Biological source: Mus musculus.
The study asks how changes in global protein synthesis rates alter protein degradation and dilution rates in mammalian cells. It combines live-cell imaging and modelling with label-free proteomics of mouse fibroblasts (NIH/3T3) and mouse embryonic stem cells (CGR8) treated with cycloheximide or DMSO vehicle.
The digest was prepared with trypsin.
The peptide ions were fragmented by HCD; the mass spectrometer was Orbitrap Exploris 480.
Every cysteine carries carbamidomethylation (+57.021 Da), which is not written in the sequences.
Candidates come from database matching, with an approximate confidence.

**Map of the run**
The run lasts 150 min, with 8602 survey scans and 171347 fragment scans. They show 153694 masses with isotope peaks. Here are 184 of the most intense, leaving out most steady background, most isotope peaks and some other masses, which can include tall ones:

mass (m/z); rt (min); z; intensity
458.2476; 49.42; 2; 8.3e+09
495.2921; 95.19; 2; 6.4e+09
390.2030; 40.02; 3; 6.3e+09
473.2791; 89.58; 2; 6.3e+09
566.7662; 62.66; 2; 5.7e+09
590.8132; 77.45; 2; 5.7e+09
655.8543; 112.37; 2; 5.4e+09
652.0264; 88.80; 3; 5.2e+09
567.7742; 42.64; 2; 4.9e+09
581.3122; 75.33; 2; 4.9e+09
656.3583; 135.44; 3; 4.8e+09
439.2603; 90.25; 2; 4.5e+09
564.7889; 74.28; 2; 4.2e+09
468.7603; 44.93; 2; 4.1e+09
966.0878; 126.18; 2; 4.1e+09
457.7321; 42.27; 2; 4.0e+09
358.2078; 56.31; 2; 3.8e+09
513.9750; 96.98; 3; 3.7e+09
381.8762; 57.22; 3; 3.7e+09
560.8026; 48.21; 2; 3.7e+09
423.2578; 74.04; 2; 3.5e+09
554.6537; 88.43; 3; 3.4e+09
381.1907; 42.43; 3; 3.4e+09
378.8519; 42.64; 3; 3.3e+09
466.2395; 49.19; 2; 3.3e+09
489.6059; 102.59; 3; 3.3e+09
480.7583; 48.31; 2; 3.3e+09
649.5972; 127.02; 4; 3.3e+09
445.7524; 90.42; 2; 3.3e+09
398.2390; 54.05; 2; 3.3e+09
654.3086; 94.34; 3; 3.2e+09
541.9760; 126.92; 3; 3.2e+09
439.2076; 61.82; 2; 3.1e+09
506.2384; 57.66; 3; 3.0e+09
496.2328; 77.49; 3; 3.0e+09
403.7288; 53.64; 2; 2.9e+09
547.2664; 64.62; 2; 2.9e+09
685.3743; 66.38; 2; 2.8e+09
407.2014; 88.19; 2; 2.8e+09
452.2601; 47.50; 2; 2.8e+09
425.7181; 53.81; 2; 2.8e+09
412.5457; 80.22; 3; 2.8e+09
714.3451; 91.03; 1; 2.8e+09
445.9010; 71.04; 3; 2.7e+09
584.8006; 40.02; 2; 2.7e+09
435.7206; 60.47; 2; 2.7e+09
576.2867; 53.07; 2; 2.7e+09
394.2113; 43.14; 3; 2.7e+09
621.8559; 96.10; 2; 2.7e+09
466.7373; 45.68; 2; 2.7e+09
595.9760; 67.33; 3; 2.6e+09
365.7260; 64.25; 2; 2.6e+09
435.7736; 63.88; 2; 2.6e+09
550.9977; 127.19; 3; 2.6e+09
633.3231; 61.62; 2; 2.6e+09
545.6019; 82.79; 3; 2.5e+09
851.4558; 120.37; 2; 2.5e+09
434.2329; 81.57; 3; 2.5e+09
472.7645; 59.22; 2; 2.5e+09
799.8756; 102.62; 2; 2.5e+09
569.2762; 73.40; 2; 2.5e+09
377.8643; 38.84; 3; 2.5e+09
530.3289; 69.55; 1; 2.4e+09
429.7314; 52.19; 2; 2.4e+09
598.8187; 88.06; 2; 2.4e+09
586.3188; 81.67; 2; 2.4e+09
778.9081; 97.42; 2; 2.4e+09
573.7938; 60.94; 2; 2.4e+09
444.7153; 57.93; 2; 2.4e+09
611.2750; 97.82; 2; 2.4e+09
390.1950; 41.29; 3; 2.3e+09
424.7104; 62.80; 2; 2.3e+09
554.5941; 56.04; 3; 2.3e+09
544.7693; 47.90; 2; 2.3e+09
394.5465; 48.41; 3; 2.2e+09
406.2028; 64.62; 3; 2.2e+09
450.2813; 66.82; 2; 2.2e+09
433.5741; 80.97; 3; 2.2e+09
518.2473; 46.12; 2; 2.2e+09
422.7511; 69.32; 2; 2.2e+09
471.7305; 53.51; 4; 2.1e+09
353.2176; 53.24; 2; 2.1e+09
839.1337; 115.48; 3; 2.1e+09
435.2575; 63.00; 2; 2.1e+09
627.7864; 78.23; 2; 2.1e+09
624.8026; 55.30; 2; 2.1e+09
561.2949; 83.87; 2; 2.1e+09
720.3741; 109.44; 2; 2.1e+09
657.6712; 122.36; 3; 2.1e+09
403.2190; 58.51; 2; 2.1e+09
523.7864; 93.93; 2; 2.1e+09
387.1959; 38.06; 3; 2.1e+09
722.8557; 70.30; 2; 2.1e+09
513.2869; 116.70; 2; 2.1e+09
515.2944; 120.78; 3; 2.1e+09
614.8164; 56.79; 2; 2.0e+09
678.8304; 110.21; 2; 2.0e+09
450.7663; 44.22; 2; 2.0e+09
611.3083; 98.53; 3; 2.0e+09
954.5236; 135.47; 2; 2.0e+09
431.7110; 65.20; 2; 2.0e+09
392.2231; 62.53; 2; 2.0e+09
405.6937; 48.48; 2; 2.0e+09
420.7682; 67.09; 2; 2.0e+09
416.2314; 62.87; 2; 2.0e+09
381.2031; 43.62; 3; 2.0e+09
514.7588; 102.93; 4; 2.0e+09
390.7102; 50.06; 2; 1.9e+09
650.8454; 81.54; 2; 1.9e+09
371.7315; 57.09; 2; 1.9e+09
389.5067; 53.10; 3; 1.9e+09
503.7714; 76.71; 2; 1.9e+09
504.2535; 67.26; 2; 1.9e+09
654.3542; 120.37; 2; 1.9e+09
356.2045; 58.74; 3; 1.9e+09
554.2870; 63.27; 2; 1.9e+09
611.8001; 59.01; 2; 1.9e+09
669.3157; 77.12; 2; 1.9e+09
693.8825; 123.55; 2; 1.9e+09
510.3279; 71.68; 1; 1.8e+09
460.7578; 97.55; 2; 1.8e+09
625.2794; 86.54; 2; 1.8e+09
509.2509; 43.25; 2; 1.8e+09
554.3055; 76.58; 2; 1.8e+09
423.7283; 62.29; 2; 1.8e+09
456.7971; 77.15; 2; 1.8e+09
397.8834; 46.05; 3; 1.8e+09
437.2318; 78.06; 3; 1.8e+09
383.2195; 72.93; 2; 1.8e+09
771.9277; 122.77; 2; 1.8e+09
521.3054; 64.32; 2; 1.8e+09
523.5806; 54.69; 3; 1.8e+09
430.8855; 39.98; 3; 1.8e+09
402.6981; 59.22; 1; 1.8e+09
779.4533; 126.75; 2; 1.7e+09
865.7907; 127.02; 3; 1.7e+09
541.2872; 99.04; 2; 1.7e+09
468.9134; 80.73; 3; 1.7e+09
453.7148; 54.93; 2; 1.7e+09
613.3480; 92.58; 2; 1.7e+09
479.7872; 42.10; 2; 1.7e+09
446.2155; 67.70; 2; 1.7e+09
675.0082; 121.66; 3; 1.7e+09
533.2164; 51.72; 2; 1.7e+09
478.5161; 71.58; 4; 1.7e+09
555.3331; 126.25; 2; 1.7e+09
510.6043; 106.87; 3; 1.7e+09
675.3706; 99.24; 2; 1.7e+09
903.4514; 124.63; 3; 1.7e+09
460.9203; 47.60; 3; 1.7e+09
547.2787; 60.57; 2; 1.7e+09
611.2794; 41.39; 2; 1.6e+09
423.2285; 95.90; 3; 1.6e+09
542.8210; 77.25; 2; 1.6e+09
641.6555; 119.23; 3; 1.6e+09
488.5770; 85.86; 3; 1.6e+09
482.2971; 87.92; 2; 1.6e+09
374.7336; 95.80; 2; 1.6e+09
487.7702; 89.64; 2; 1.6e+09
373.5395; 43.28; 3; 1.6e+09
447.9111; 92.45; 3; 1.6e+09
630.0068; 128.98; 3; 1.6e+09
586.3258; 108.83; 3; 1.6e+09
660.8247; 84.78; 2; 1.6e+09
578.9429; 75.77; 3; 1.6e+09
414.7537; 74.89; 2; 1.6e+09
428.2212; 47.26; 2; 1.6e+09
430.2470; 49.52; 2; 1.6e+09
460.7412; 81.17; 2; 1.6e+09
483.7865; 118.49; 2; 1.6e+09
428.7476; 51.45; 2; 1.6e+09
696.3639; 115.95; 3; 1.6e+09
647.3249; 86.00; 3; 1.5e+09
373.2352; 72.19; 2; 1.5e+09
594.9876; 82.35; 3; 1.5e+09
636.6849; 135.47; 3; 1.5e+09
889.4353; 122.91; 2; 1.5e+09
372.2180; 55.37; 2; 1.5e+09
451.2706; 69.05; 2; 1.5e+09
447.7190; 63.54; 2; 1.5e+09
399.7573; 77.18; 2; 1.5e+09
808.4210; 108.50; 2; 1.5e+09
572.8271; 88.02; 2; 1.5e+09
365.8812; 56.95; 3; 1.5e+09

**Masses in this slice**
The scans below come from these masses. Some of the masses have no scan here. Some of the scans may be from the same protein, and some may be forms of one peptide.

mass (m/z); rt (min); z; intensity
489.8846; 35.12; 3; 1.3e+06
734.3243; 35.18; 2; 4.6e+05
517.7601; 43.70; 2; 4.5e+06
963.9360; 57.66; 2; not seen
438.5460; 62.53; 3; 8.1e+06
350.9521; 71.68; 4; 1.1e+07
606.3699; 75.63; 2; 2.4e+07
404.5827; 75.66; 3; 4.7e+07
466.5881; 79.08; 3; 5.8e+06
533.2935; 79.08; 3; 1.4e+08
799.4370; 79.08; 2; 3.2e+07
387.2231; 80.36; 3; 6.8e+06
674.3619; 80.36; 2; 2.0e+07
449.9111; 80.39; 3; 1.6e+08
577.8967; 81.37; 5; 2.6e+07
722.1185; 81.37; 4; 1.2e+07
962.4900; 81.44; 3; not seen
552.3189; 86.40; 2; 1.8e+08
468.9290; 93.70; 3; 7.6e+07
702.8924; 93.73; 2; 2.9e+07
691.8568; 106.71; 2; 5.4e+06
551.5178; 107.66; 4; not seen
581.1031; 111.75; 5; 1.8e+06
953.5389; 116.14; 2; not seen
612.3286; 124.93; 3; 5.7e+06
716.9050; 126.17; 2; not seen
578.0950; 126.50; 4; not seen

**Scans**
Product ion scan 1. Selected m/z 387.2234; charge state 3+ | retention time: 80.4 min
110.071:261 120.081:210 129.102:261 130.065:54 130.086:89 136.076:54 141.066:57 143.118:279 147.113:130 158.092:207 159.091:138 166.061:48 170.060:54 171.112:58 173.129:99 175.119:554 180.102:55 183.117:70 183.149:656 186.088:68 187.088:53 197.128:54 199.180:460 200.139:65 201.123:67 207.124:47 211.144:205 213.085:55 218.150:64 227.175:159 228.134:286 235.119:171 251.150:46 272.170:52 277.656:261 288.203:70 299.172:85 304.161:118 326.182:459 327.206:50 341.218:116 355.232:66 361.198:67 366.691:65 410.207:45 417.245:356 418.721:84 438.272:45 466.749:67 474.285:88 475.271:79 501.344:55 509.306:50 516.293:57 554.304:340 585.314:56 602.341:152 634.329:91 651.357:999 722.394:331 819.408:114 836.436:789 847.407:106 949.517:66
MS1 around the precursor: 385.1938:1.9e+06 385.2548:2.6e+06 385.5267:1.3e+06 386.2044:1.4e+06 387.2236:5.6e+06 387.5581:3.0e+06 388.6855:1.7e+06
Fragment assignments: {"651.357": "y5", "836.436": "y7", "183.149": "a2", "175.119": "y1", "199.180": "internal LI-CO", "326.182": "y5++", "417.245": "y3", "554.304": "y4", "722.394": "y6", "228.134": "internal IN", "277.656": "y4++", "110.071": "imm H", "158.092": "y1-NH3", "211.144": "b2", "235.119": "internal PH", "227.175": "internal LI", "304.161": "y2", "341.218": "internal LIN", "819.408": "y7-NH3", "634.329": "y5-NH3", "299.172": "internal INA", "418.721": "y7++", "186.088": "internal NA", "466.749": "y8-NH3++", "949.517": "y8", "200.139": "internal IN-CO", "509.306": "b5", "207.124": "internal PH-CO", "251.150": "internal HL", "410.207": "y7-NH3++", "438.272": "b4"}
Best candidate: PLINAPHLER - 0.99
From: 4-trimethylaminobutyraldehyde dehydrogenase (Aldh9a1, Q9JLJ2)

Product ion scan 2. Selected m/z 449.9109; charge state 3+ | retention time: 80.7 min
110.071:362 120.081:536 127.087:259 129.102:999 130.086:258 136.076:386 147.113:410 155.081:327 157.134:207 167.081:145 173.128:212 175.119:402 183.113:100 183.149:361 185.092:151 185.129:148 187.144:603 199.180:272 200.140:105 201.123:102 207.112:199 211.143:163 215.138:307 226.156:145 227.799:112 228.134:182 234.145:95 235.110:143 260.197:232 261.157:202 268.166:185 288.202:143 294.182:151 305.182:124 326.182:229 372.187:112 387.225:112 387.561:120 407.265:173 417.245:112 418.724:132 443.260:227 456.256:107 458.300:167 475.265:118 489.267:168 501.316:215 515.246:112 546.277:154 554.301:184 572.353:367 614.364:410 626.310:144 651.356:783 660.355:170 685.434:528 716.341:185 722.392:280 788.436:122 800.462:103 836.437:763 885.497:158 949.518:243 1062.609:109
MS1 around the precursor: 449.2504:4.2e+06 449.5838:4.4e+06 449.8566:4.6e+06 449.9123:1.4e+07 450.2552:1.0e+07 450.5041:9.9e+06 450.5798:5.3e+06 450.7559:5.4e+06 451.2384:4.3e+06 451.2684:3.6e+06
Compared with scan 1, this peptide measures about 188.06 Da heavier. Recurring here: that scan's y3, y4, y5, y5++, y6, y7, y7++ and y8.
Fragment assignments: {"651.356": "y5", "836.437": "y7", "175.119": "y1", "110.071": "imm H", "722.392": "y6", "949.518": "y8", "326.182": "y5++", "268.166": "internal GPL", "554.301": "y4", "418.724": "y7++", "387.561": "y10+++ isotope", "475.265": "y8++", "417.245": "y3", "387.225": "y10+++", "1062.609": "y9"}
Best candidate: MGPLINAPHLER - 0.99
From: 4-trimethylaminobutyraldehyde dehydrogenase (Aldh9a1, Q9JLJ2)

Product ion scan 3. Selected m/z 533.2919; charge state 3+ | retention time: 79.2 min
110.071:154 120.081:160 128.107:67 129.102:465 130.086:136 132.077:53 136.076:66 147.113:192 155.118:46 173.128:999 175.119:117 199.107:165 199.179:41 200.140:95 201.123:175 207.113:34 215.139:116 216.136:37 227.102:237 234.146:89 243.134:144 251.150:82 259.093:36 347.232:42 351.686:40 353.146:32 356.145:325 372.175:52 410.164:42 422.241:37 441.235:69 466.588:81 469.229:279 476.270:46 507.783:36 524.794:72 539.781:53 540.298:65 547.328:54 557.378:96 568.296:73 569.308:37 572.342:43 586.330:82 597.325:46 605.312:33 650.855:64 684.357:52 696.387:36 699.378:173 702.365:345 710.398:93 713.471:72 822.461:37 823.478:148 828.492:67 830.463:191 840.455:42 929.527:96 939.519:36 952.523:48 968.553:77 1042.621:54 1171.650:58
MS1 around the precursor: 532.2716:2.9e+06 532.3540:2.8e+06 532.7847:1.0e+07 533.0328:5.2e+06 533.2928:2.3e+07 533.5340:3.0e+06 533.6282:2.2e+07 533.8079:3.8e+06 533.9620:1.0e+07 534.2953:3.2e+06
Fragment assignments: {"173.128": "a2", "129.102": "y1-H2O", "702.365": "y6", "356.145": "internal PEE", "469.229": "internal PEEL", "227.102": "internal PE", "147.113": "y1", "830.463": "y7", "201.123": "b2", "699.378": "y12++", "199.107": "internal PE-CO", "243.134": "internal EL", "130.086": "y1-NH3", "215.139": "internal EL-CO", "929.527": "y8", "234.146": "y2", "586.330": "y10++", "466.588": "y12+++", "568.296": "internal PEELV", "650.855": "y11++", "1171.650": "y10", "1042.621": "y9", "684.357": "y6-H2O", "372.175": "internal EEL", "476.270": "y4", "347.232": "y3", "351.686": "y6++", "216.136": "y2-H2O", "696.387": "internal PEELVK", "259.093": "internal EE", "605.312": "y5"}
Best candidate: TVPEELVKPEELSK - 0.99
From: Pre-mRNA-processing factor 19 (Prpf19, Q99KP6)

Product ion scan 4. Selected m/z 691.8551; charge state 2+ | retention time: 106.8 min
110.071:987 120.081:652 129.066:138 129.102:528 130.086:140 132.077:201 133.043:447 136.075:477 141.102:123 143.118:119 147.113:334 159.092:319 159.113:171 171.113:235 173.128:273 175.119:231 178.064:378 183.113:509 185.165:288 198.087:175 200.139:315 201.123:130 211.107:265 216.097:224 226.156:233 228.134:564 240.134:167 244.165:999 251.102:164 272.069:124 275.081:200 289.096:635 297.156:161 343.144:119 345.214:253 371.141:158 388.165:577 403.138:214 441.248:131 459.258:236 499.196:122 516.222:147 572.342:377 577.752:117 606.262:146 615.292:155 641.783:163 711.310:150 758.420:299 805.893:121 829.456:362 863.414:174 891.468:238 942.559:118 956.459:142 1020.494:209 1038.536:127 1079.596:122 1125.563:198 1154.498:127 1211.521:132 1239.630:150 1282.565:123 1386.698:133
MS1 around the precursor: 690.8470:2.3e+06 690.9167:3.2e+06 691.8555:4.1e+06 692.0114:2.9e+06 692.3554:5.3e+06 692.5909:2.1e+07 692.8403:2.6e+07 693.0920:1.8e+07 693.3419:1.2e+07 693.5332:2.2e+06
Fragment assignments: {"120.081": "imm F", "891.468": "y8", "175.119": "y1", "1125.563": "y10", "240.134": "b3-H2O", "1038.536": "y9"}
Best candidate: GTVSFGDFVQVAR - 0.85
From: Syntaxin-binding protein 4 (Stxbp4, Q9WV89)

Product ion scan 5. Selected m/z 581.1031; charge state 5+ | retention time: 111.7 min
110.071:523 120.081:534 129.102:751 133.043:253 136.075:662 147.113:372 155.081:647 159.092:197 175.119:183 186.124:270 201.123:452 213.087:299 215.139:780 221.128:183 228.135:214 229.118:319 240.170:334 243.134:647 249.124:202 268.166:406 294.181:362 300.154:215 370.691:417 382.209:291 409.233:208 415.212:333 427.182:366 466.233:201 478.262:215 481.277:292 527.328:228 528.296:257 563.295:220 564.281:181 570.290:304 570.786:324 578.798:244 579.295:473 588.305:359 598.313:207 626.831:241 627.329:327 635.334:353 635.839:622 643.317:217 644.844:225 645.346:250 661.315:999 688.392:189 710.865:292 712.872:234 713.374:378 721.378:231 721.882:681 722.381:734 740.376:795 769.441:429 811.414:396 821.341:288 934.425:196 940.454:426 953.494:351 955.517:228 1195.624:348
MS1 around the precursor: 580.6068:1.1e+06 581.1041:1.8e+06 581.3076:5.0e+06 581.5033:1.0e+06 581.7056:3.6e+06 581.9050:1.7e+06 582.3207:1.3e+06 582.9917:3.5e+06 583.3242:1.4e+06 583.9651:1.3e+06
Fragment assignments: {"661.315": "y6", "129.102": "y1-H2O", "722.381": "b15++ 2nd isotope", "721.882": "b15++ isotope", "635.839": "b13-NH3++", "110.071": "imm H", "579.295": "b12-NH3++", "268.166": "internal IPG", "713.374": "b15-NH3++ isotope", "147.113": "y1", "635.334": "b13-H2O++", "821.341": "y7", "133.043": "imm C(cam)", "578.798": "b12-H2O++", "712.872": "b15-NH3++", "721.378": "b15++", "300.154": "internal ALD", "228.135": "b2", "934.425": "y8"}
Best candidate: QVASHVGLHSASIPGILALDLCPSDTNK with an M+1 precursor - 0.55; alternatively Q(deam)VASHVGLHSASIPGILALDLCPSDTNK - 0.05
From: Pre-mRNA-processing factor 19 (Prpf19, Q99KP6), if the peptide is right

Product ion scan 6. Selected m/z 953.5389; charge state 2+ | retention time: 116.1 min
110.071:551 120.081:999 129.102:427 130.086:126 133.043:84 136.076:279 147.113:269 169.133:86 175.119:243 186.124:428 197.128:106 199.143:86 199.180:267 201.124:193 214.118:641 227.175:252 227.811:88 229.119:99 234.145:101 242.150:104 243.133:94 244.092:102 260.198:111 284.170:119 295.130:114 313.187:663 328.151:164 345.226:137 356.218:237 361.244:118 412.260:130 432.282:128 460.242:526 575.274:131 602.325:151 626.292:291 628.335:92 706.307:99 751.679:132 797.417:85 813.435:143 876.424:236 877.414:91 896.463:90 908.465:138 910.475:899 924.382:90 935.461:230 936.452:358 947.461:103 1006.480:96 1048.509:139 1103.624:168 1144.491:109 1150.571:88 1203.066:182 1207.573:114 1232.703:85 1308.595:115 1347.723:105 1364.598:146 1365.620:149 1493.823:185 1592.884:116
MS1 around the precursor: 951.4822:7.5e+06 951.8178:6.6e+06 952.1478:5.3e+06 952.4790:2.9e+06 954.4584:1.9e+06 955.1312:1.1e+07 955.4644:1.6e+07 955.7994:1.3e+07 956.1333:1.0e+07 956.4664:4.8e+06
Fragment assignments: {"120.081": "imm F", "313.187": "b3", "214.118": "b2", "186.124": "a2", "129.102": "y1-H2O", "147.113": "y1", "1493.823": "y13", "1103.624": "y10", "412.260": "b4", "432.282": "y4", "130.086": "y1-NH3", "361.244": "y3", "1592.884": "y14", "260.198": "y2"}
Best candidate: NVVVFDKSTEQILATLK with an M+1 precursor - 0.99
From: Pre-mRNA-processing factor 19 (Prpf19, Q99KP6)

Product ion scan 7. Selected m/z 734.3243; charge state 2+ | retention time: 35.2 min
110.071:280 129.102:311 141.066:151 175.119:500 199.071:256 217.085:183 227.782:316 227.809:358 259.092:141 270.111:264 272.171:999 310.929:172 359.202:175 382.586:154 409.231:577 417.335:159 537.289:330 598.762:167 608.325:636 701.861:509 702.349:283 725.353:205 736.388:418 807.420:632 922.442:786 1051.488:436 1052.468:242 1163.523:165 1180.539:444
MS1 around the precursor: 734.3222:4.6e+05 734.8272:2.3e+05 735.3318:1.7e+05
Fragment assignments: {"272.171": "y2", "922.442": "y8", "608.325": "y5", "807.420": "y7", "409.231": "y3", "175.119": "y1", "1180.539": "y10", "1051.488": "y9", "736.388": "y6", "537.289": "y4", "110.071": "imm H", "270.111": "b3-H2O", "1163.523": "y10-NH3", "141.066": "b2-H2O", "259.092": "internal EE"}
Best candidate: ASEEEDAQAQHPR - 0.99
From: Ankyrin repeat domain-containing protein 11 (Ankrd11, E9Q4F7)

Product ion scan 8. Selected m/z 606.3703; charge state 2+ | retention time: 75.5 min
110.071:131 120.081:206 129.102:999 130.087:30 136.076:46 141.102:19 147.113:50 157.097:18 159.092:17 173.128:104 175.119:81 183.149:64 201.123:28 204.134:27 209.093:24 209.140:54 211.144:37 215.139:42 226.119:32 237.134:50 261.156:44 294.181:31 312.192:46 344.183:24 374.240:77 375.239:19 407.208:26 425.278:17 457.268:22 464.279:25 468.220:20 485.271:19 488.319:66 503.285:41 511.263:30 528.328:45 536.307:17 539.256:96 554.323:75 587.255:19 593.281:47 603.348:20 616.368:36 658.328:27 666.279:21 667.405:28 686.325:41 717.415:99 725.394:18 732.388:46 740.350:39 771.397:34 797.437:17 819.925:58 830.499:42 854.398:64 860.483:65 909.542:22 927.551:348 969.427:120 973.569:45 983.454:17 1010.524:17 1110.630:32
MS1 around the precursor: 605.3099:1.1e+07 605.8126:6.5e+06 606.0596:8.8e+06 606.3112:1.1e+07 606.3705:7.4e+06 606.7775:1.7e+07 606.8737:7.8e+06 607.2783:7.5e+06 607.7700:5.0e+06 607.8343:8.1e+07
Fragment assignments: {"129.102": "a2", "927.551": "y9", "717.415": "y7", "374.240": "y4", "554.323": "internal PITLE", "183.149": "internal PI-CO", "147.113": "y1", "312.192": "internal PIT", "528.328": "y10++", "261.156": "y3", "215.139": "internal IT", "830.499": "y8", "503.285": "y5", "211.144": "internal PI", "616.368": "y6", "294.181": "internal PIT-H2O", "130.087": "y1-NH3", "667.405": "internal PITLEL", "204.134": "y2", "464.279": "y9++", "344.183": "internal TLE", "457.268": "internal ITLE", "909.542": "y9-H2O", "485.271": "y5-H2O", "157.097": "b2", "425.278": "internal PITL"}
Best candidate: GVKPITLELGGK - 0.99
From: 4-trimethylaminobutyraldehyde dehydrogenase (Aldh9a1, Q9JLJ2)
Another precursor seems to contribute: HVSSGAFPPSTNEHLKEDLSLR (4+, m/z 606.06): y1 175.119, b2 237.134, b5 468.220, y4 488.319, b6 539.256, y5 603.348, b7 686.325, y6 732.388, y7 860.483, y8 973.569, y9 1110.630

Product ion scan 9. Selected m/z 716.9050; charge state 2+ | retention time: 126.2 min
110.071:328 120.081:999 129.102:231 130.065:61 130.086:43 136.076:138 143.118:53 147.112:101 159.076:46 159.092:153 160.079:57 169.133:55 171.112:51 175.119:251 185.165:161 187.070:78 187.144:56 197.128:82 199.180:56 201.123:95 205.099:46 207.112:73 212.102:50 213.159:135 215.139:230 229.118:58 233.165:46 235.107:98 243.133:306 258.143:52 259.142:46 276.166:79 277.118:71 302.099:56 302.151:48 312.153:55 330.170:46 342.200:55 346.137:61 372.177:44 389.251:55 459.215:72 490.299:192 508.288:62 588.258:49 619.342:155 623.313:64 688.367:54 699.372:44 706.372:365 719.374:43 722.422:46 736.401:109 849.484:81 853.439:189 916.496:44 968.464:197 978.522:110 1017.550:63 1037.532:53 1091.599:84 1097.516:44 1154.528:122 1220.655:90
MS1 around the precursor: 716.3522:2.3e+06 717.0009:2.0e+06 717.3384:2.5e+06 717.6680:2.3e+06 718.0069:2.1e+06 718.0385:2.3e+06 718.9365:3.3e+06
Fragment assignments: {"175.119": "y1", "185.165": "a2", "136.076": "imm Y", "213.159": "b2", "978.522": "y8", "736.401": "y6", "1220.655": "y10", "1091.599": "y9", "849.484": "y7", "623.313": "y5", "508.288": "y4", "342.200": "b3", "719.374": "y6-NH3"}
Best candidate: VLELEILDLYGR - 0.99
From: Hamartin (Tsc1, Q9EP53)

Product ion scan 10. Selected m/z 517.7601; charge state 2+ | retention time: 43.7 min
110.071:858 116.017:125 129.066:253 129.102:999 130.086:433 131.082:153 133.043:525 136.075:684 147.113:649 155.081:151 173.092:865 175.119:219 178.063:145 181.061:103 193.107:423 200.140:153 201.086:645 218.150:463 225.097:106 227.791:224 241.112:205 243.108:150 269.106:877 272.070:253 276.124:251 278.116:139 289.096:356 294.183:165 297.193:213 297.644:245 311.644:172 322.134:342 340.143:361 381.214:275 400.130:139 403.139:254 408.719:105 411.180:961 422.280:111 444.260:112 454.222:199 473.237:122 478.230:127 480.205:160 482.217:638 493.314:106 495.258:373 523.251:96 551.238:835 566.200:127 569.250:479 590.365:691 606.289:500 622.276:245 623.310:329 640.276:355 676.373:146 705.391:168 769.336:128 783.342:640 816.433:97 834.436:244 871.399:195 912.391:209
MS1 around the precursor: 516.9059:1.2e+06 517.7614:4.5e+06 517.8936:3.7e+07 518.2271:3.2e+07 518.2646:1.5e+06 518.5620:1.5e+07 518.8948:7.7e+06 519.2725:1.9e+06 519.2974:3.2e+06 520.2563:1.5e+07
Fragment assignments: {"129.102": "y1-H2O", "173.092": "a2", "590.365": "y5", "147.113": "y1", "201.086": "b2", "130.086": "y1-NH3", "834.436": "y7", "297.193": "internal PAK", "705.391": "y6", "294.183": "y2", "473.237": "y8-H2O++", "444.260": "internal PAKF", "422.280": "y3", "493.314": "y4", "408.719": "y7-H2O++", "816.433": "y7-H2O"}
Best candidate: AEEDPAKFK - 0.99
From: Phosphatidylinositol transfer protein alpha isoform (Pitpna, P53810)
Another precursor seems to contribute: HMAAASAECQNYAK (3+, m/z 517.89): y2 218.150, b2 269.106, b3 340.143, y3 381.214, b4 411.180, b5 482.217, y4 495.258, b6 569.250, y5 623.310, y6 783.342, y7 912.391

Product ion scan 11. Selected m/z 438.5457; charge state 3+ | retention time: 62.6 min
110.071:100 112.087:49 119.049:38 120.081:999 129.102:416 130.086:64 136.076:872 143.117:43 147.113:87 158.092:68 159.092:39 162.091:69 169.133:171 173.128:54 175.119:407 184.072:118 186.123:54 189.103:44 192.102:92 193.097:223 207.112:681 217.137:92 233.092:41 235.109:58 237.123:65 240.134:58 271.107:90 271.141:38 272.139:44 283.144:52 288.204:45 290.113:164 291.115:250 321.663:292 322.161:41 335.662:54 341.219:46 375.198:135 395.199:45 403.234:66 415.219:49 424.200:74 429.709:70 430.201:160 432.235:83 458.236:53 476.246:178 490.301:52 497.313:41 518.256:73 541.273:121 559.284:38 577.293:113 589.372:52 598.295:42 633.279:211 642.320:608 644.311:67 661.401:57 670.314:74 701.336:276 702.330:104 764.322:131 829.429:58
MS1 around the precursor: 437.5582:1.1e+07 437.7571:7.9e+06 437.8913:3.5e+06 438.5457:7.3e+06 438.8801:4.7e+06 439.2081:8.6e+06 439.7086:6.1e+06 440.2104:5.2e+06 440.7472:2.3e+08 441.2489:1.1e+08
Fragment assignments: {"136.076": "imm Y", "642.320": "a6", "175.119": "y1", "701.336": "y6", "432.235": "y3", "670.314": "b6", "158.092": "y1-NH3", "644.311": "y5", "237.123": "a2", "829.429": "y7", "335.662": "b6++", "112.087": "imm R-NH3", "415.219": "y7++", "159.092": "imm W"}
Best candidate: YTGYKGPDAWR - 0.99
From: ERO1-like protein alpha (Ero1a, Q8R180)

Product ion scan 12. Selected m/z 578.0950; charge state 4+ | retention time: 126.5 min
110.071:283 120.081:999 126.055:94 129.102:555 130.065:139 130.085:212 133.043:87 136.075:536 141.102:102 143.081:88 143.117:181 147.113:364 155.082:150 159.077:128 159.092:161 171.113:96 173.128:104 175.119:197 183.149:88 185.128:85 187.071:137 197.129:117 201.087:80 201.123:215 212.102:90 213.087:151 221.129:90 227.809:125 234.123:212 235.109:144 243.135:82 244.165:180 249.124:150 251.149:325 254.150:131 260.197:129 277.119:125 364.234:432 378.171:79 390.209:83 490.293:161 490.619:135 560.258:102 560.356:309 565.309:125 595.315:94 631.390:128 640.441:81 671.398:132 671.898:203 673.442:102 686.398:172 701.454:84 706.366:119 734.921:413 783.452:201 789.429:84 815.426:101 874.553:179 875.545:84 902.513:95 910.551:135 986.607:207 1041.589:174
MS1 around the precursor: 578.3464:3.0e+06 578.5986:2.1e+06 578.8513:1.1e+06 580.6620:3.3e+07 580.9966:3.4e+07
Fragment assignments: {"120.081": "imm F", "129.102": "y1-H2O", "364.234": "b3", "734.921": "y13++", "147.113": "y1", "251.149": "b2", "560.356": "b5", "110.071": "imm H", "130.085": "y1-NH3", "783.452": "y14++", "874.553": "y7", "686.398": "y12++", "490.293": "y13+++", "673.442": "b6"}
Best candidate: LHIPVIAPPPSLAEPLKELFK - 0.90
From: Ankyrin repeat domain-containing protein 11 (Ankrd11, E9Q4F7)

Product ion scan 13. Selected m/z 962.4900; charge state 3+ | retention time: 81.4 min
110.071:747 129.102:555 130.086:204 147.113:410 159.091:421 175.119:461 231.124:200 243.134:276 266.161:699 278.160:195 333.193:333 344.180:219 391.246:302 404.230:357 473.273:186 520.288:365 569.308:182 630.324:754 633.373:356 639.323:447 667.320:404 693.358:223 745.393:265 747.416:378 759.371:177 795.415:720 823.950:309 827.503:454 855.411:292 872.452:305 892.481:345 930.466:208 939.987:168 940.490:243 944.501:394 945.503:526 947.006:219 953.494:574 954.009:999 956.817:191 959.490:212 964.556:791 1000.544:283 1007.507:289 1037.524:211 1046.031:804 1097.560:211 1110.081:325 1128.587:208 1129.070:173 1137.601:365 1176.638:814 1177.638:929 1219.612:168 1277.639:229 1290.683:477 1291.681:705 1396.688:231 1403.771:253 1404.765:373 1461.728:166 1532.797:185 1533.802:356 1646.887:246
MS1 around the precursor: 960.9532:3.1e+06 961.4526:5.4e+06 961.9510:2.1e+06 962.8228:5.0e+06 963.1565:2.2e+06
Fragment assignments: {"1046.031": "y18++", "630.324": "y5", "110.071": "imm H", "795.415": "b6", "129.102": "y1-H2O", "639.323": "a5", "159.091": "imm W", "147.113": "y1", "667.320": "b5", "1137.601": "y9", "404.230": "y3", "892.481": "b7", "333.193": "y2", "1110.081": "y19++", "872.452": "y7", "1007.507": "b8", "1000.544": "y8", "243.134": "b2", "940.490": "y16++ isotope", "344.180": "b3", "1037.524": "y18-NH3++", "1128.587": "b19++", "130.086": "y1-NH3", "956.817": "parent-NH3+++", "569.308": "y9++", "759.371": "y6", "939.987": "y16++"}
Best candidate: IETWHKPDLGTQENVHKLEPEAWK - 0.99
From: Phosphatidylinositol transfer protein alpha isoform (Pitpna, P53810)

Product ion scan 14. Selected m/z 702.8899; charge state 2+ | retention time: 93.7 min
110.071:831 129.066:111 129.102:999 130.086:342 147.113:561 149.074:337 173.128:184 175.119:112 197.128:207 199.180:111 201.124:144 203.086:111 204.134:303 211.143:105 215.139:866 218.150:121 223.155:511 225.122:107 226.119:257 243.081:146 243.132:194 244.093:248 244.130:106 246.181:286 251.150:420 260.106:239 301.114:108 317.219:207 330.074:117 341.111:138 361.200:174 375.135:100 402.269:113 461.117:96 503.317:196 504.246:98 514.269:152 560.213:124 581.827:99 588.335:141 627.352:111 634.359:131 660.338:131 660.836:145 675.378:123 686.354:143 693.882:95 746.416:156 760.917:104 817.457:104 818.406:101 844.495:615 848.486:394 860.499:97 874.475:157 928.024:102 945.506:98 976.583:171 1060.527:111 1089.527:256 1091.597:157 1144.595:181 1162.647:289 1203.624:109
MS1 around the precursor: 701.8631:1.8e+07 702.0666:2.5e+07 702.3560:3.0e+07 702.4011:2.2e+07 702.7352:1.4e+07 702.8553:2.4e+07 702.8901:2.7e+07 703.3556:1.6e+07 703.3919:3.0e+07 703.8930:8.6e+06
Fragment assignments: {"129.102": "y1-H2O", "215.139": "a2", "147.113": "y1", "848.486": "y7", "130.086": "y1-NH3", "1162.647": "y10", "246.181": "y2", "243.132": "b2", "976.583": "y8", "686.354": "b6-H2O", "588.335": "y5", "1060.527": "b9", "225.122": "b2-H2O", "581.827": "y10++", "504.246": "internal FINE", "693.882": "parent-H2O++"}
Best candidate: EIADKFINEVVK - 0.99
From: 4-trimethylaminobutyraldehyde dehydrogenase (Aldh9a1, Q9JLJ2)
Another precursor seems to contribute: MQDNAPLMTALAK (2+, m/z 702.35): y2 218.150, b2 260.106, b3 375.135, y4 402.269, y5 503.317, b5 560.213, y6 634.359, y8 844.495, y11 1144.595

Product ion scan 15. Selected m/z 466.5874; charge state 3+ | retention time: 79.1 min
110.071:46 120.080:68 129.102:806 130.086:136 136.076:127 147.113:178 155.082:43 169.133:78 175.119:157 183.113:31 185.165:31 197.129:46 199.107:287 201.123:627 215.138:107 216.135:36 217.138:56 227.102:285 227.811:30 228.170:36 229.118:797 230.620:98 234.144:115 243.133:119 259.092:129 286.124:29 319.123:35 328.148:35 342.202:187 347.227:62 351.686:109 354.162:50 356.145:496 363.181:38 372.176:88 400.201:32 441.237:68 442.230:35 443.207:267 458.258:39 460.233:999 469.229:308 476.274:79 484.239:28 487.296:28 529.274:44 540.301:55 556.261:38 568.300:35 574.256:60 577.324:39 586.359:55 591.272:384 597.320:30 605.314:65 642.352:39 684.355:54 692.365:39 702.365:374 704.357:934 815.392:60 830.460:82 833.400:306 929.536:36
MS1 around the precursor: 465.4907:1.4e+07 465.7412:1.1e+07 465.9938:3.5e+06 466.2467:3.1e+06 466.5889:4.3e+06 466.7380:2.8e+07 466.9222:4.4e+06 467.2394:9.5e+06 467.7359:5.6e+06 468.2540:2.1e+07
Compared with scan 3, the neutral mass is about 200.11 Da lighter. The two peak together, so the shorter may have broken off the longer in the ion source. Recurring here: scan 3's y2, y3, y4, y5, y6, y6++, y7 and y8.
Fragment assignments: {"129.102": "y1-H2O", "356.145": "b3", "702.365": "y6", "469.229": "b4", "199.107": "a2", "227.102": "b2", "342.202": "internal ELV", "147.113": "y1", "130.086": "y1-NH3", "234.144": "y2", "351.686": "y6++", "372.176": "internal EEL", "830.460": "y7", "476.274": "y4", "441.237": "a4", "605.314": "y5", "347.227": "y3", "540.301": "a5", "684.355": "y6-H2O", "354.162": "internal EEL-H2O", "458.258": "y4-H2O", "577.324": "y10-H2O++", "556.261": "internal PEELS", "929.536": "y8", "216.135": "y2-H2O", "328.148": "a3", "568.300": "b5", "484.239": "internal KPEE"}
Best candidate: PEELVKPEELSK - 0.99
From: Pre-mRNA-processing factor 19 (Prpf19, Q99KP6)

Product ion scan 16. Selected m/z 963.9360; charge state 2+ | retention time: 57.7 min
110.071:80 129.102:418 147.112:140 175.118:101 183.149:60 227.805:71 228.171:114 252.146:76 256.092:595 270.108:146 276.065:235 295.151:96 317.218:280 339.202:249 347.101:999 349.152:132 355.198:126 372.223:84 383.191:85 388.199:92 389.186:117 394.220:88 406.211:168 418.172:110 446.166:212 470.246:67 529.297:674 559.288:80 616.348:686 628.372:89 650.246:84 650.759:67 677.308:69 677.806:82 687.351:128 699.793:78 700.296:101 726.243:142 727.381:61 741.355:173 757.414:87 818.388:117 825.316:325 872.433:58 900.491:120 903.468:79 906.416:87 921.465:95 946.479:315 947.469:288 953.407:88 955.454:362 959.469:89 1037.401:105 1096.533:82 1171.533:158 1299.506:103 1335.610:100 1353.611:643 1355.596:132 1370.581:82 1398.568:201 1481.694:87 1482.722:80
Fragment assignments: {"347.101": "b3", "529.297": "y5", "1353.611": "y12", "129.102": "y1-H2O", "317.218": "y3", "276.065": "b2", "446.166": "b4", "1398.568": "b12", "741.355": "y13++", "270.108": "internal PDG", "147.112": "y1", "228.171": "internal VK", "418.172": "a4", "1299.506": "b11", "700.296": "b12++ isotope", "1335.610": "y12-H2O", "959.469": "y9", "628.372": "y6", "757.414": "y7", "906.416": "y16++", "1481.694": "y13", "383.191": "internal PDGI", "677.806": "y12++ isotope", "1096.533": "y10", "1370.581": "a12", "110.071": "imm H", "699.793": "b12++", "677.308": "y12++", "872.433": "y8"}
Best candidate: DCAVKPCHSDEVPDGIK - 0.99
From: ERO1-like protein alpha (Ero1a, Q8R180)

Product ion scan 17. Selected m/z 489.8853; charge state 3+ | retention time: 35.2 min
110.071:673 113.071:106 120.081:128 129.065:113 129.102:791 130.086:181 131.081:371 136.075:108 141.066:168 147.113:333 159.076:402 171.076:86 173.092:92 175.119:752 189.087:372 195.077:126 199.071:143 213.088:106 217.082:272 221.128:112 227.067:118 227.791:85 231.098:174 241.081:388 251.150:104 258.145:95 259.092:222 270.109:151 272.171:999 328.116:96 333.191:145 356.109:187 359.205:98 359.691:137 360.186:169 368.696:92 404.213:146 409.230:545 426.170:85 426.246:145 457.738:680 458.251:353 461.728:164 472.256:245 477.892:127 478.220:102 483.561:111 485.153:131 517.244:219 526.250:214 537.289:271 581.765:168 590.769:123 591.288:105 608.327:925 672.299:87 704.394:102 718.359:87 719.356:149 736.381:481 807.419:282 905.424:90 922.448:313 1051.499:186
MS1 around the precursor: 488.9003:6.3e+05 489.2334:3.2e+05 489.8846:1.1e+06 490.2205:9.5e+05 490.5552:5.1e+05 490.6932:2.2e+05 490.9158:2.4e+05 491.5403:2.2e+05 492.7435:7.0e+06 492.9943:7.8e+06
The same neutral mass as scan 7, in a different charge state and at about the same time. The peaks in common include scan 7's y2, y3, y4, y5, y6, y7, y8 and y9.
Fragment assignments: {"272.171": "y2", "608.327": "y5", "175.119": "y1", "110.071": "imm H", "409.230": "y3", "736.381": "y6", "159.076": "b2", "241.081": "internal EE-H2O", "189.087": "internal SE-CO", "131.081": "a2", "922.448": "y8", "807.419": "y7", "217.082": "internal SE", "537.289": "y4", "259.092": "internal EE", "517.244": "y9-H2O++", "526.250": "y9++", "1051.499": "y9", "231.098": "internal EE-CO", "360.186": "y6-NH3++", "141.066": "b2-H2O", "581.765": "y10-H2O++", "461.728": "y8++", "270.109": "b3-H2O", "719.356": "y6-NH3", "404.213": "y7++", "199.071": "internal SE-H2O", "590.769": "y10++", "368.696": "y6++", "905.424": "y8-NH3"}
Best candidate: ASEEEDAQAQHPR - 0.99
From: Ankyrin repeat domain-containing protein 11 (Ankrd11, E9Q4F7)

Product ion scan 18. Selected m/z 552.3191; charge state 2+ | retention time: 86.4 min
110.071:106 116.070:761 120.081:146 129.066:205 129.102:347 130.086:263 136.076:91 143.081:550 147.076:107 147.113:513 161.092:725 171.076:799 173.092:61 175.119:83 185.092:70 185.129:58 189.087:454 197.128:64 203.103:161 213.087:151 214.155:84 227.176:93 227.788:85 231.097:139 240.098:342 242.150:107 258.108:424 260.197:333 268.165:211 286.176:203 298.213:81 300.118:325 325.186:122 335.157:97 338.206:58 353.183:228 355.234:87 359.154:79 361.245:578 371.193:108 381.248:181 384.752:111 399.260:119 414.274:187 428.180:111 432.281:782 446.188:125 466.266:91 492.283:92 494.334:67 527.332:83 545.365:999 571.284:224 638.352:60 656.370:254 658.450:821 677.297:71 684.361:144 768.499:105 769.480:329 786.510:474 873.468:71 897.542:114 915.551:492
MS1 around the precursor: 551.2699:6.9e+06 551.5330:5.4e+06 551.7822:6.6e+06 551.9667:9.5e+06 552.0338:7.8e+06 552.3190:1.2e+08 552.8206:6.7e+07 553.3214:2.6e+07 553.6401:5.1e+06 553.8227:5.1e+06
Fragment assignments: {"545.365": "y5", "658.450": "y6", "171.076": "b2-H2O", "432.281": "y4", "161.092": "a2", "361.245": "y3", "147.113": "y1", "915.551": "y8", "786.510": "y7", "189.087": "b2", "258.108": "internal EQ", "129.102": "y1-H2O", "240.098": "internal EQ-H2O", "260.197": "y2", "769.480": "y7-NH3", "300.118": "b3-H2O", "130.086": "y1-NH3", "353.183": "internal EQI-H2O", "268.165": "internal LAT-H2O", "286.176": "internal LAT", "414.274": "y4-H2O", "203.103": "internal TE-CO", "213.087": "internal TE-H2O", "231.097": "internal TE", "446.188": "b4", "399.260": "internal ILAT", "897.542": "y8-H2O", "428.180": "b4-H2O", "384.752": "y7-H2O++", "371.193": "internal EQI", "242.150": "internal QI", "768.499": "y7-H2O", "227.176": "internal IL", "355.234": "internal QIL", "214.155": "internal QI-CO", "298.213": "internal ILA", "359.154": "internal TEQ", "173.092": "internal AT", "185.129": "internal LA"}
Best candidate: STEQILATLK - 0.99
From: Pre-mRNA-processing factor 19 (Prpf19, Q99KP6)

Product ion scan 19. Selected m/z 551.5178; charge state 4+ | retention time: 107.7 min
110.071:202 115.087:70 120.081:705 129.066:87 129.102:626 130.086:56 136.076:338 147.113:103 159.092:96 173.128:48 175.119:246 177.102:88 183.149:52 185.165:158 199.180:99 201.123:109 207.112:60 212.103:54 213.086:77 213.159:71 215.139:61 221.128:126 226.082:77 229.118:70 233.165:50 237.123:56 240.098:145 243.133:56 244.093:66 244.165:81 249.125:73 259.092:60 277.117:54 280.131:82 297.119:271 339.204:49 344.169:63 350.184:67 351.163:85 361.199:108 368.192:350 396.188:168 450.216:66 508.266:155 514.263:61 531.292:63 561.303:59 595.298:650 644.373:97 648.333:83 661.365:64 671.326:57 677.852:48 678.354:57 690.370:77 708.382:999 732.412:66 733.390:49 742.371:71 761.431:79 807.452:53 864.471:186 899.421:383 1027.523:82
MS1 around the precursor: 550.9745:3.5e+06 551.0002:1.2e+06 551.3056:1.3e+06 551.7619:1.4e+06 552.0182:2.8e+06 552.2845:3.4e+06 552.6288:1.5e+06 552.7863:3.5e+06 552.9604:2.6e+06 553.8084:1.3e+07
Fragment assignments: {"120.081": "imm F", "899.421": "y7", "175.119": "y1", "110.071": "imm H", "1027.523": "y8", "226.082": "b2-H2O", "742.371": "y12++", "450.216": "y7++", "244.093": "b2", "514.263": "y8++", "671.326": "y5", "678.354": "y11++ isotope", "677.852": "y11++"}
Best candidate: ENVETFEEVVKPMMEHVR - 0.90
From: Hamartin (Tsc1, Q9EP53)

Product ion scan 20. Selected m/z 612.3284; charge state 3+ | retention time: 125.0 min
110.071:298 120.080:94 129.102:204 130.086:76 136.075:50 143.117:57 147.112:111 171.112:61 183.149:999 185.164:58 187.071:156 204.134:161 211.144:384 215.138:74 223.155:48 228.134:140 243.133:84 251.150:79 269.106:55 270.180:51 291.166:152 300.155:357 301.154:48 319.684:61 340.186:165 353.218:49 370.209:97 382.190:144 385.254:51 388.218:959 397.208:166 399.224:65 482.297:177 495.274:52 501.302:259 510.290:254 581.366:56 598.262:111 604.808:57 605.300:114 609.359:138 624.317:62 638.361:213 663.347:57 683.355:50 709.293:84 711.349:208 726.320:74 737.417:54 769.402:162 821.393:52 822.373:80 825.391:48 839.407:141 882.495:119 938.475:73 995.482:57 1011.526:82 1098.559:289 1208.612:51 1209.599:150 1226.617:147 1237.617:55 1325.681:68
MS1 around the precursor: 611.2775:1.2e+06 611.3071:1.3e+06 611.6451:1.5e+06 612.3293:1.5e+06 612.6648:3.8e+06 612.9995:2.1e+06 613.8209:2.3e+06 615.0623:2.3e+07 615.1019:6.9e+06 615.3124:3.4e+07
Fragment assignments: {"183.149": "a2", "388.218": "y4", "211.144": "b2", "300.155": "internal LEG", "110.071": "imm H", "1098.559": "y10", "501.302": "y5", "510.290": "b5", "638.361": "y6", "129.102": "y1-H2O", "482.297": "a5", "397.208": "b4", "340.186": "b3", "769.402": "y7", "204.134": "y2", "187.071": "internal EG", "291.166": "y3", "1209.599": "y11-NH3", "1226.617": "y11", "382.190": "internal LMH", "228.134": "internal VQ", "609.359": "b6", "605.300": "y11-NH3++", "147.112": "y1", "370.209": "y4-H2O", "243.133": "internal LE", "1011.526": "y9", "251.150": "internal HL", "130.086": "y1-NH3", "215.138": "internal LE-CO", "1325.681": "y12", "399.224": "internal EGLV", "171.112": "internal GL", "319.684": "y6++", "143.117": "internal GL-CO", "663.347": "y12++", "604.808": "y11-H2O++", "581.366": "a6", "269.106": "internal MH", "737.417": "b7", "495.274": "internal LMHL", "1208.612": "y11-H2O", "270.180": "internal GLV", "223.155": "internal HL-CO"}
Best candidate: PLEGLVQSELMHLPSGK - 0.99
From: Phenylalanine--tRNA ligase alpha subunit (Farsa, Q8C0C7)

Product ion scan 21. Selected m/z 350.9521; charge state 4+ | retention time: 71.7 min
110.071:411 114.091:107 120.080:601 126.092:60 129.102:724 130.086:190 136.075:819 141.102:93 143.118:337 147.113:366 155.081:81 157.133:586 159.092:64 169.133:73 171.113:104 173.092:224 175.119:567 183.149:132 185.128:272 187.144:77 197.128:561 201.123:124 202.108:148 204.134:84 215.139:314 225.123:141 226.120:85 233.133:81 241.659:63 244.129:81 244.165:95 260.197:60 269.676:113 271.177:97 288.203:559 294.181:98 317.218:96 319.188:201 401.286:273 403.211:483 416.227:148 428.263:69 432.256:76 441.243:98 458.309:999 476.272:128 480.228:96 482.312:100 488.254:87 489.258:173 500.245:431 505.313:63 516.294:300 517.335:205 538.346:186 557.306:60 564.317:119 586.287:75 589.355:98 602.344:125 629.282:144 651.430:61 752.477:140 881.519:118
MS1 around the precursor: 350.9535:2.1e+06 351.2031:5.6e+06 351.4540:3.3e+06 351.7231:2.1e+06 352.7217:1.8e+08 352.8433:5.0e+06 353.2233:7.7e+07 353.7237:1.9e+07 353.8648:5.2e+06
Fragment assignments: {"136.075": "imm Y", "175.119": "y1", "288.203": "y2", "110.071": "imm H", "401.286": "y3", "538.346": "y4", "752.477": "y6", "881.519": "y7", "269.676": "y4++", "271.177": "y2-NH3", "432.256": "y7-H2O++", "505.313": "y8++", "651.430": "y5"}
Best candidate: IYDKETLHLLR - 0.99
From: WD repeat-containing protein 89 (Wdr89, Q9D0R9)

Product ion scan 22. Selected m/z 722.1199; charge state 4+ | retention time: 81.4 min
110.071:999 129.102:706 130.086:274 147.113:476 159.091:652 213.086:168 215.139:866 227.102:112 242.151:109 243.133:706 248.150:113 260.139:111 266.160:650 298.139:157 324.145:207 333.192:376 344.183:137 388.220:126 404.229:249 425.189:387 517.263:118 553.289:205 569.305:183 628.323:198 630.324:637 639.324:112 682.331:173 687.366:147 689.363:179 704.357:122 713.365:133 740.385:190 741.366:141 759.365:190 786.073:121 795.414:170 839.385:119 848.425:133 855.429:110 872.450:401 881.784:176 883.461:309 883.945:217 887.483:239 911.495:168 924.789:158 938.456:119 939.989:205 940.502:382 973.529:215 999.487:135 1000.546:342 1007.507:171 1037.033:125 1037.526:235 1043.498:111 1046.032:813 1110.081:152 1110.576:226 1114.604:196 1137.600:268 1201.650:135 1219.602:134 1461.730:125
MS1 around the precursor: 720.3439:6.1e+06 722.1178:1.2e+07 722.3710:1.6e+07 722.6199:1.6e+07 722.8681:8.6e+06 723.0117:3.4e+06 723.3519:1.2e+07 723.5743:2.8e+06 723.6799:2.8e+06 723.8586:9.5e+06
The same neutral mass as scan 13, in a different charge state and at about the same time. Shared peaks include that scan's y6, y7, y8, y9, y9++, y16++, y18++ and y19++.
Fragment assignments: {"110.071": "imm H", "215.139": "a2", "1046.032": "y18++", "129.102": "y1-H2O", "243.133": "b2", "159.091": "imm W", "266.160": "internal HK", "630.324": "y5", "147.113": "y1", "872.450": "y7", "333.192": "y2", "1000.546": "y8", "130.086": "y1-NH3", "1137.600": "y9", "404.229": "y3", "1037.526": "y18-NH3++", "1110.576": "y19++ isotope", "324.145": "internal WH", "553.289": "internal TWHK", "939.989": "y16++", "740.385": "y12++", "759.365": "y6", "569.305": "y9++", "881.784": "y22+++", "795.414": "b6", "213.086": "internal PD", "924.789": "y23+++", "298.139": "internal PEA", "1110.081": "y19++", "344.183": "b3", "1037.033": "y18-H2O++", "786.073": "y20+++", "227.102": "internal EP", "855.429": "y7-NH3"}
Best candidate: IETWHKPDLGTQENVHKLEPEAWK - 0.99
From: Phosphatidylinositol transfer protein alpha isoform (Pitpna, P53810)

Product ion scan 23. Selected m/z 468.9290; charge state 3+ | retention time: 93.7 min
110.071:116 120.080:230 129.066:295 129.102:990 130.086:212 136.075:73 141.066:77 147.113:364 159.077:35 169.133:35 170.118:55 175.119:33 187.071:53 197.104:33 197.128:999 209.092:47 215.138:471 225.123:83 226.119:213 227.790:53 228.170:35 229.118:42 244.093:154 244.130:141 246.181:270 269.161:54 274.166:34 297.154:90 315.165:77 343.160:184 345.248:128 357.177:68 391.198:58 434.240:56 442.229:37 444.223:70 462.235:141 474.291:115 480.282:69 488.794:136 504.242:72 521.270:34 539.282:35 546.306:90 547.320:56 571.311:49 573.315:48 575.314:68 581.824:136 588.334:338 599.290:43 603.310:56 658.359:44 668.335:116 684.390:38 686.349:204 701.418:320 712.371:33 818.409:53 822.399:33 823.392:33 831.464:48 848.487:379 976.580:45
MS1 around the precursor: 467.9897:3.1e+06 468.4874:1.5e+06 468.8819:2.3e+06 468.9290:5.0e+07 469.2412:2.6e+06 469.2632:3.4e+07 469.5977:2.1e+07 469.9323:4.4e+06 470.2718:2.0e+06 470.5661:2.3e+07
The same neutral mass as scan 14, at another charge and at about the same time. The peaks in common include that scan's y1, y2, y5, y7, y8 and y10++.
Fragment assignments: {"129.102": "y1-H2O", "215.138": "a2", "848.487": "y7", "147.113": "y1", "588.334": "y5", "701.418": "y6", "246.181": "y2", "120.080": "imm F", "130.086": "y1-NH3", "686.349": "b6-H2O", "343.160": "internal NEV", "244.093": "internal NE", "462.235": "internal ADKF", "244.130": "internal DK", "581.824": "y10++", "488.794": "y8++", "345.248": "y3", "474.291": "y4", "546.306": "y9++", "225.123": "b2-H2O", "315.165": "internal ADK", "504.242": "internal FINE", "480.282": "y8-NH3++", "357.177": "internal INE", "391.198": "internal DKF", "187.071": "internal AD", "571.311": "y5-NH3", "831.464": "y7-NH3", "573.315": "y10-NH3++", "976.580": "y8", "229.118": "internal EV", "684.390": "y6-NH3", "442.229": "internal NEVV", "228.170": "y2-H2O", "539.282": "b5-H2O", "159.077": "internal AD-CO"}
Best candidate: EIADKFINEVVK - 0.99
From: 4-trimethylaminobutyraldehyde dehydrogenase (Aldh9a1, Q9JLJ2)

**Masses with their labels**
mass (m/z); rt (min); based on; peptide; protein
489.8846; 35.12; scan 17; ASEEEDAQAQHPR; Ankrd11
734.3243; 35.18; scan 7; ASEEEDAQAQHPR; Ankrd11
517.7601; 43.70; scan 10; AEEDPAKFK; Pitpna
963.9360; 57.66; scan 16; DCAVKPCHSDEVPDGIK; Ero1a
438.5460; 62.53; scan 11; YTGYKGPDAWR; Ero1a
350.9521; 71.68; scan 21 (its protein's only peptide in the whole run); IYDKETLHLLR; Wdr89 (rests on one peptide)
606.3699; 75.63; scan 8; GVKPITLELGGK; Aldh9a1
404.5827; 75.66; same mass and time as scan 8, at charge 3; GVKPITLELGGK; Aldh9a1
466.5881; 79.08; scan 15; PEELVKPEELSK; Prpf19
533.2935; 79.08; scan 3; TVPEELVKPEELSK; Prpf19
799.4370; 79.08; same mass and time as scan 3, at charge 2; TVPEELVKPEELSK; Prpf19
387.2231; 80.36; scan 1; PLINAPHLER; Aldh9a1
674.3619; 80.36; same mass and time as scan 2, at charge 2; MGPLINAPHLER; Aldh9a1
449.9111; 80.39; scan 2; MGPLINAPHLER; Aldh9a1
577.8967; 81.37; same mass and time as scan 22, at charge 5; IETWHKPDLGTQENVHKLEPEAWK; Pitpna
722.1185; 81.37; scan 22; IETWHKPDLGTQENVHKLEPEAWK; Pitpna
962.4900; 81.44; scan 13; IETWHKPDLGTQENVHKLEPEAWK; Pitpna
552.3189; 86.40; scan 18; STEQILATLK; Prpf19
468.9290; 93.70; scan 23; EIADKFINEVVK; Aldh9a1
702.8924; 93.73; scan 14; EIADKFINEVVK; Aldh9a1
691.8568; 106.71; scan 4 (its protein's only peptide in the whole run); GTVSFGDFVQVAR; Stxbp4 (rests on one peptide)
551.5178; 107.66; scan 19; ENVETFEEVVKPMMEHVR; Tsc1
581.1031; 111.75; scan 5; QVASHVGLHSASIPGILALDLCPSDTNK with an M+1 precursor (uncertain); Prpf19, if the peptide is right
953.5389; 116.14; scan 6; NVVVFDKSTEQILATLK with an M+1 precursor; Prpf19
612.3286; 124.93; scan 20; PLEGLVQSELMHLPSGK; Farsa
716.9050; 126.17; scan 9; VLELEILDLYGR; Tsc1
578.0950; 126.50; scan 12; LHIPVIAPPPSLAEPLKELFK; Ankrd11

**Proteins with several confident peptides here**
- Scans 1, 2, 8, 14 and 23: 4 peptides of 4-trimethylaminobutyraldehyde dehydrogenase (Aldh9a1, Q9JLJ2). These scans cover residues 247-258, 299-310 and 327-338 of its 494 residues.
- Scans 3, 6, 15 and 18: 4 peptides of Pre-mRNA-processing factor 19 (Prpf19, Q99KP6). These scans cover residues 193-206 and 245-261 of its 504 residues. Scan 5 may belong here too.
- Scans 7, 12 and 17: 2 peptides of Ankyrin repeat domain-containing protein 11 (Ankrd11, E9Q4F7). These scans cover residues 2353-2365 and 2466-2486 of its 2643 residues.
- Scans 9 and 19: 2 peptides of Hamartin (Tsc1, Q9EP53). These scans cover residues 211-228 and 954-965 of its 1161 residues.
- Scans 10, 13 and 22: 2 peptides of Phosphatidylinositol transfer protein alpha isoform (Pitpna, P53810). These scans cover residues 112-135 and 157-165 of its 271 residues.
- Scans 11 and 16: 2 peptides of ERO1-like protein alpha (Ero1a, Q8R180). These scans cover residues 98-114 and 187-197 of its 464 residues.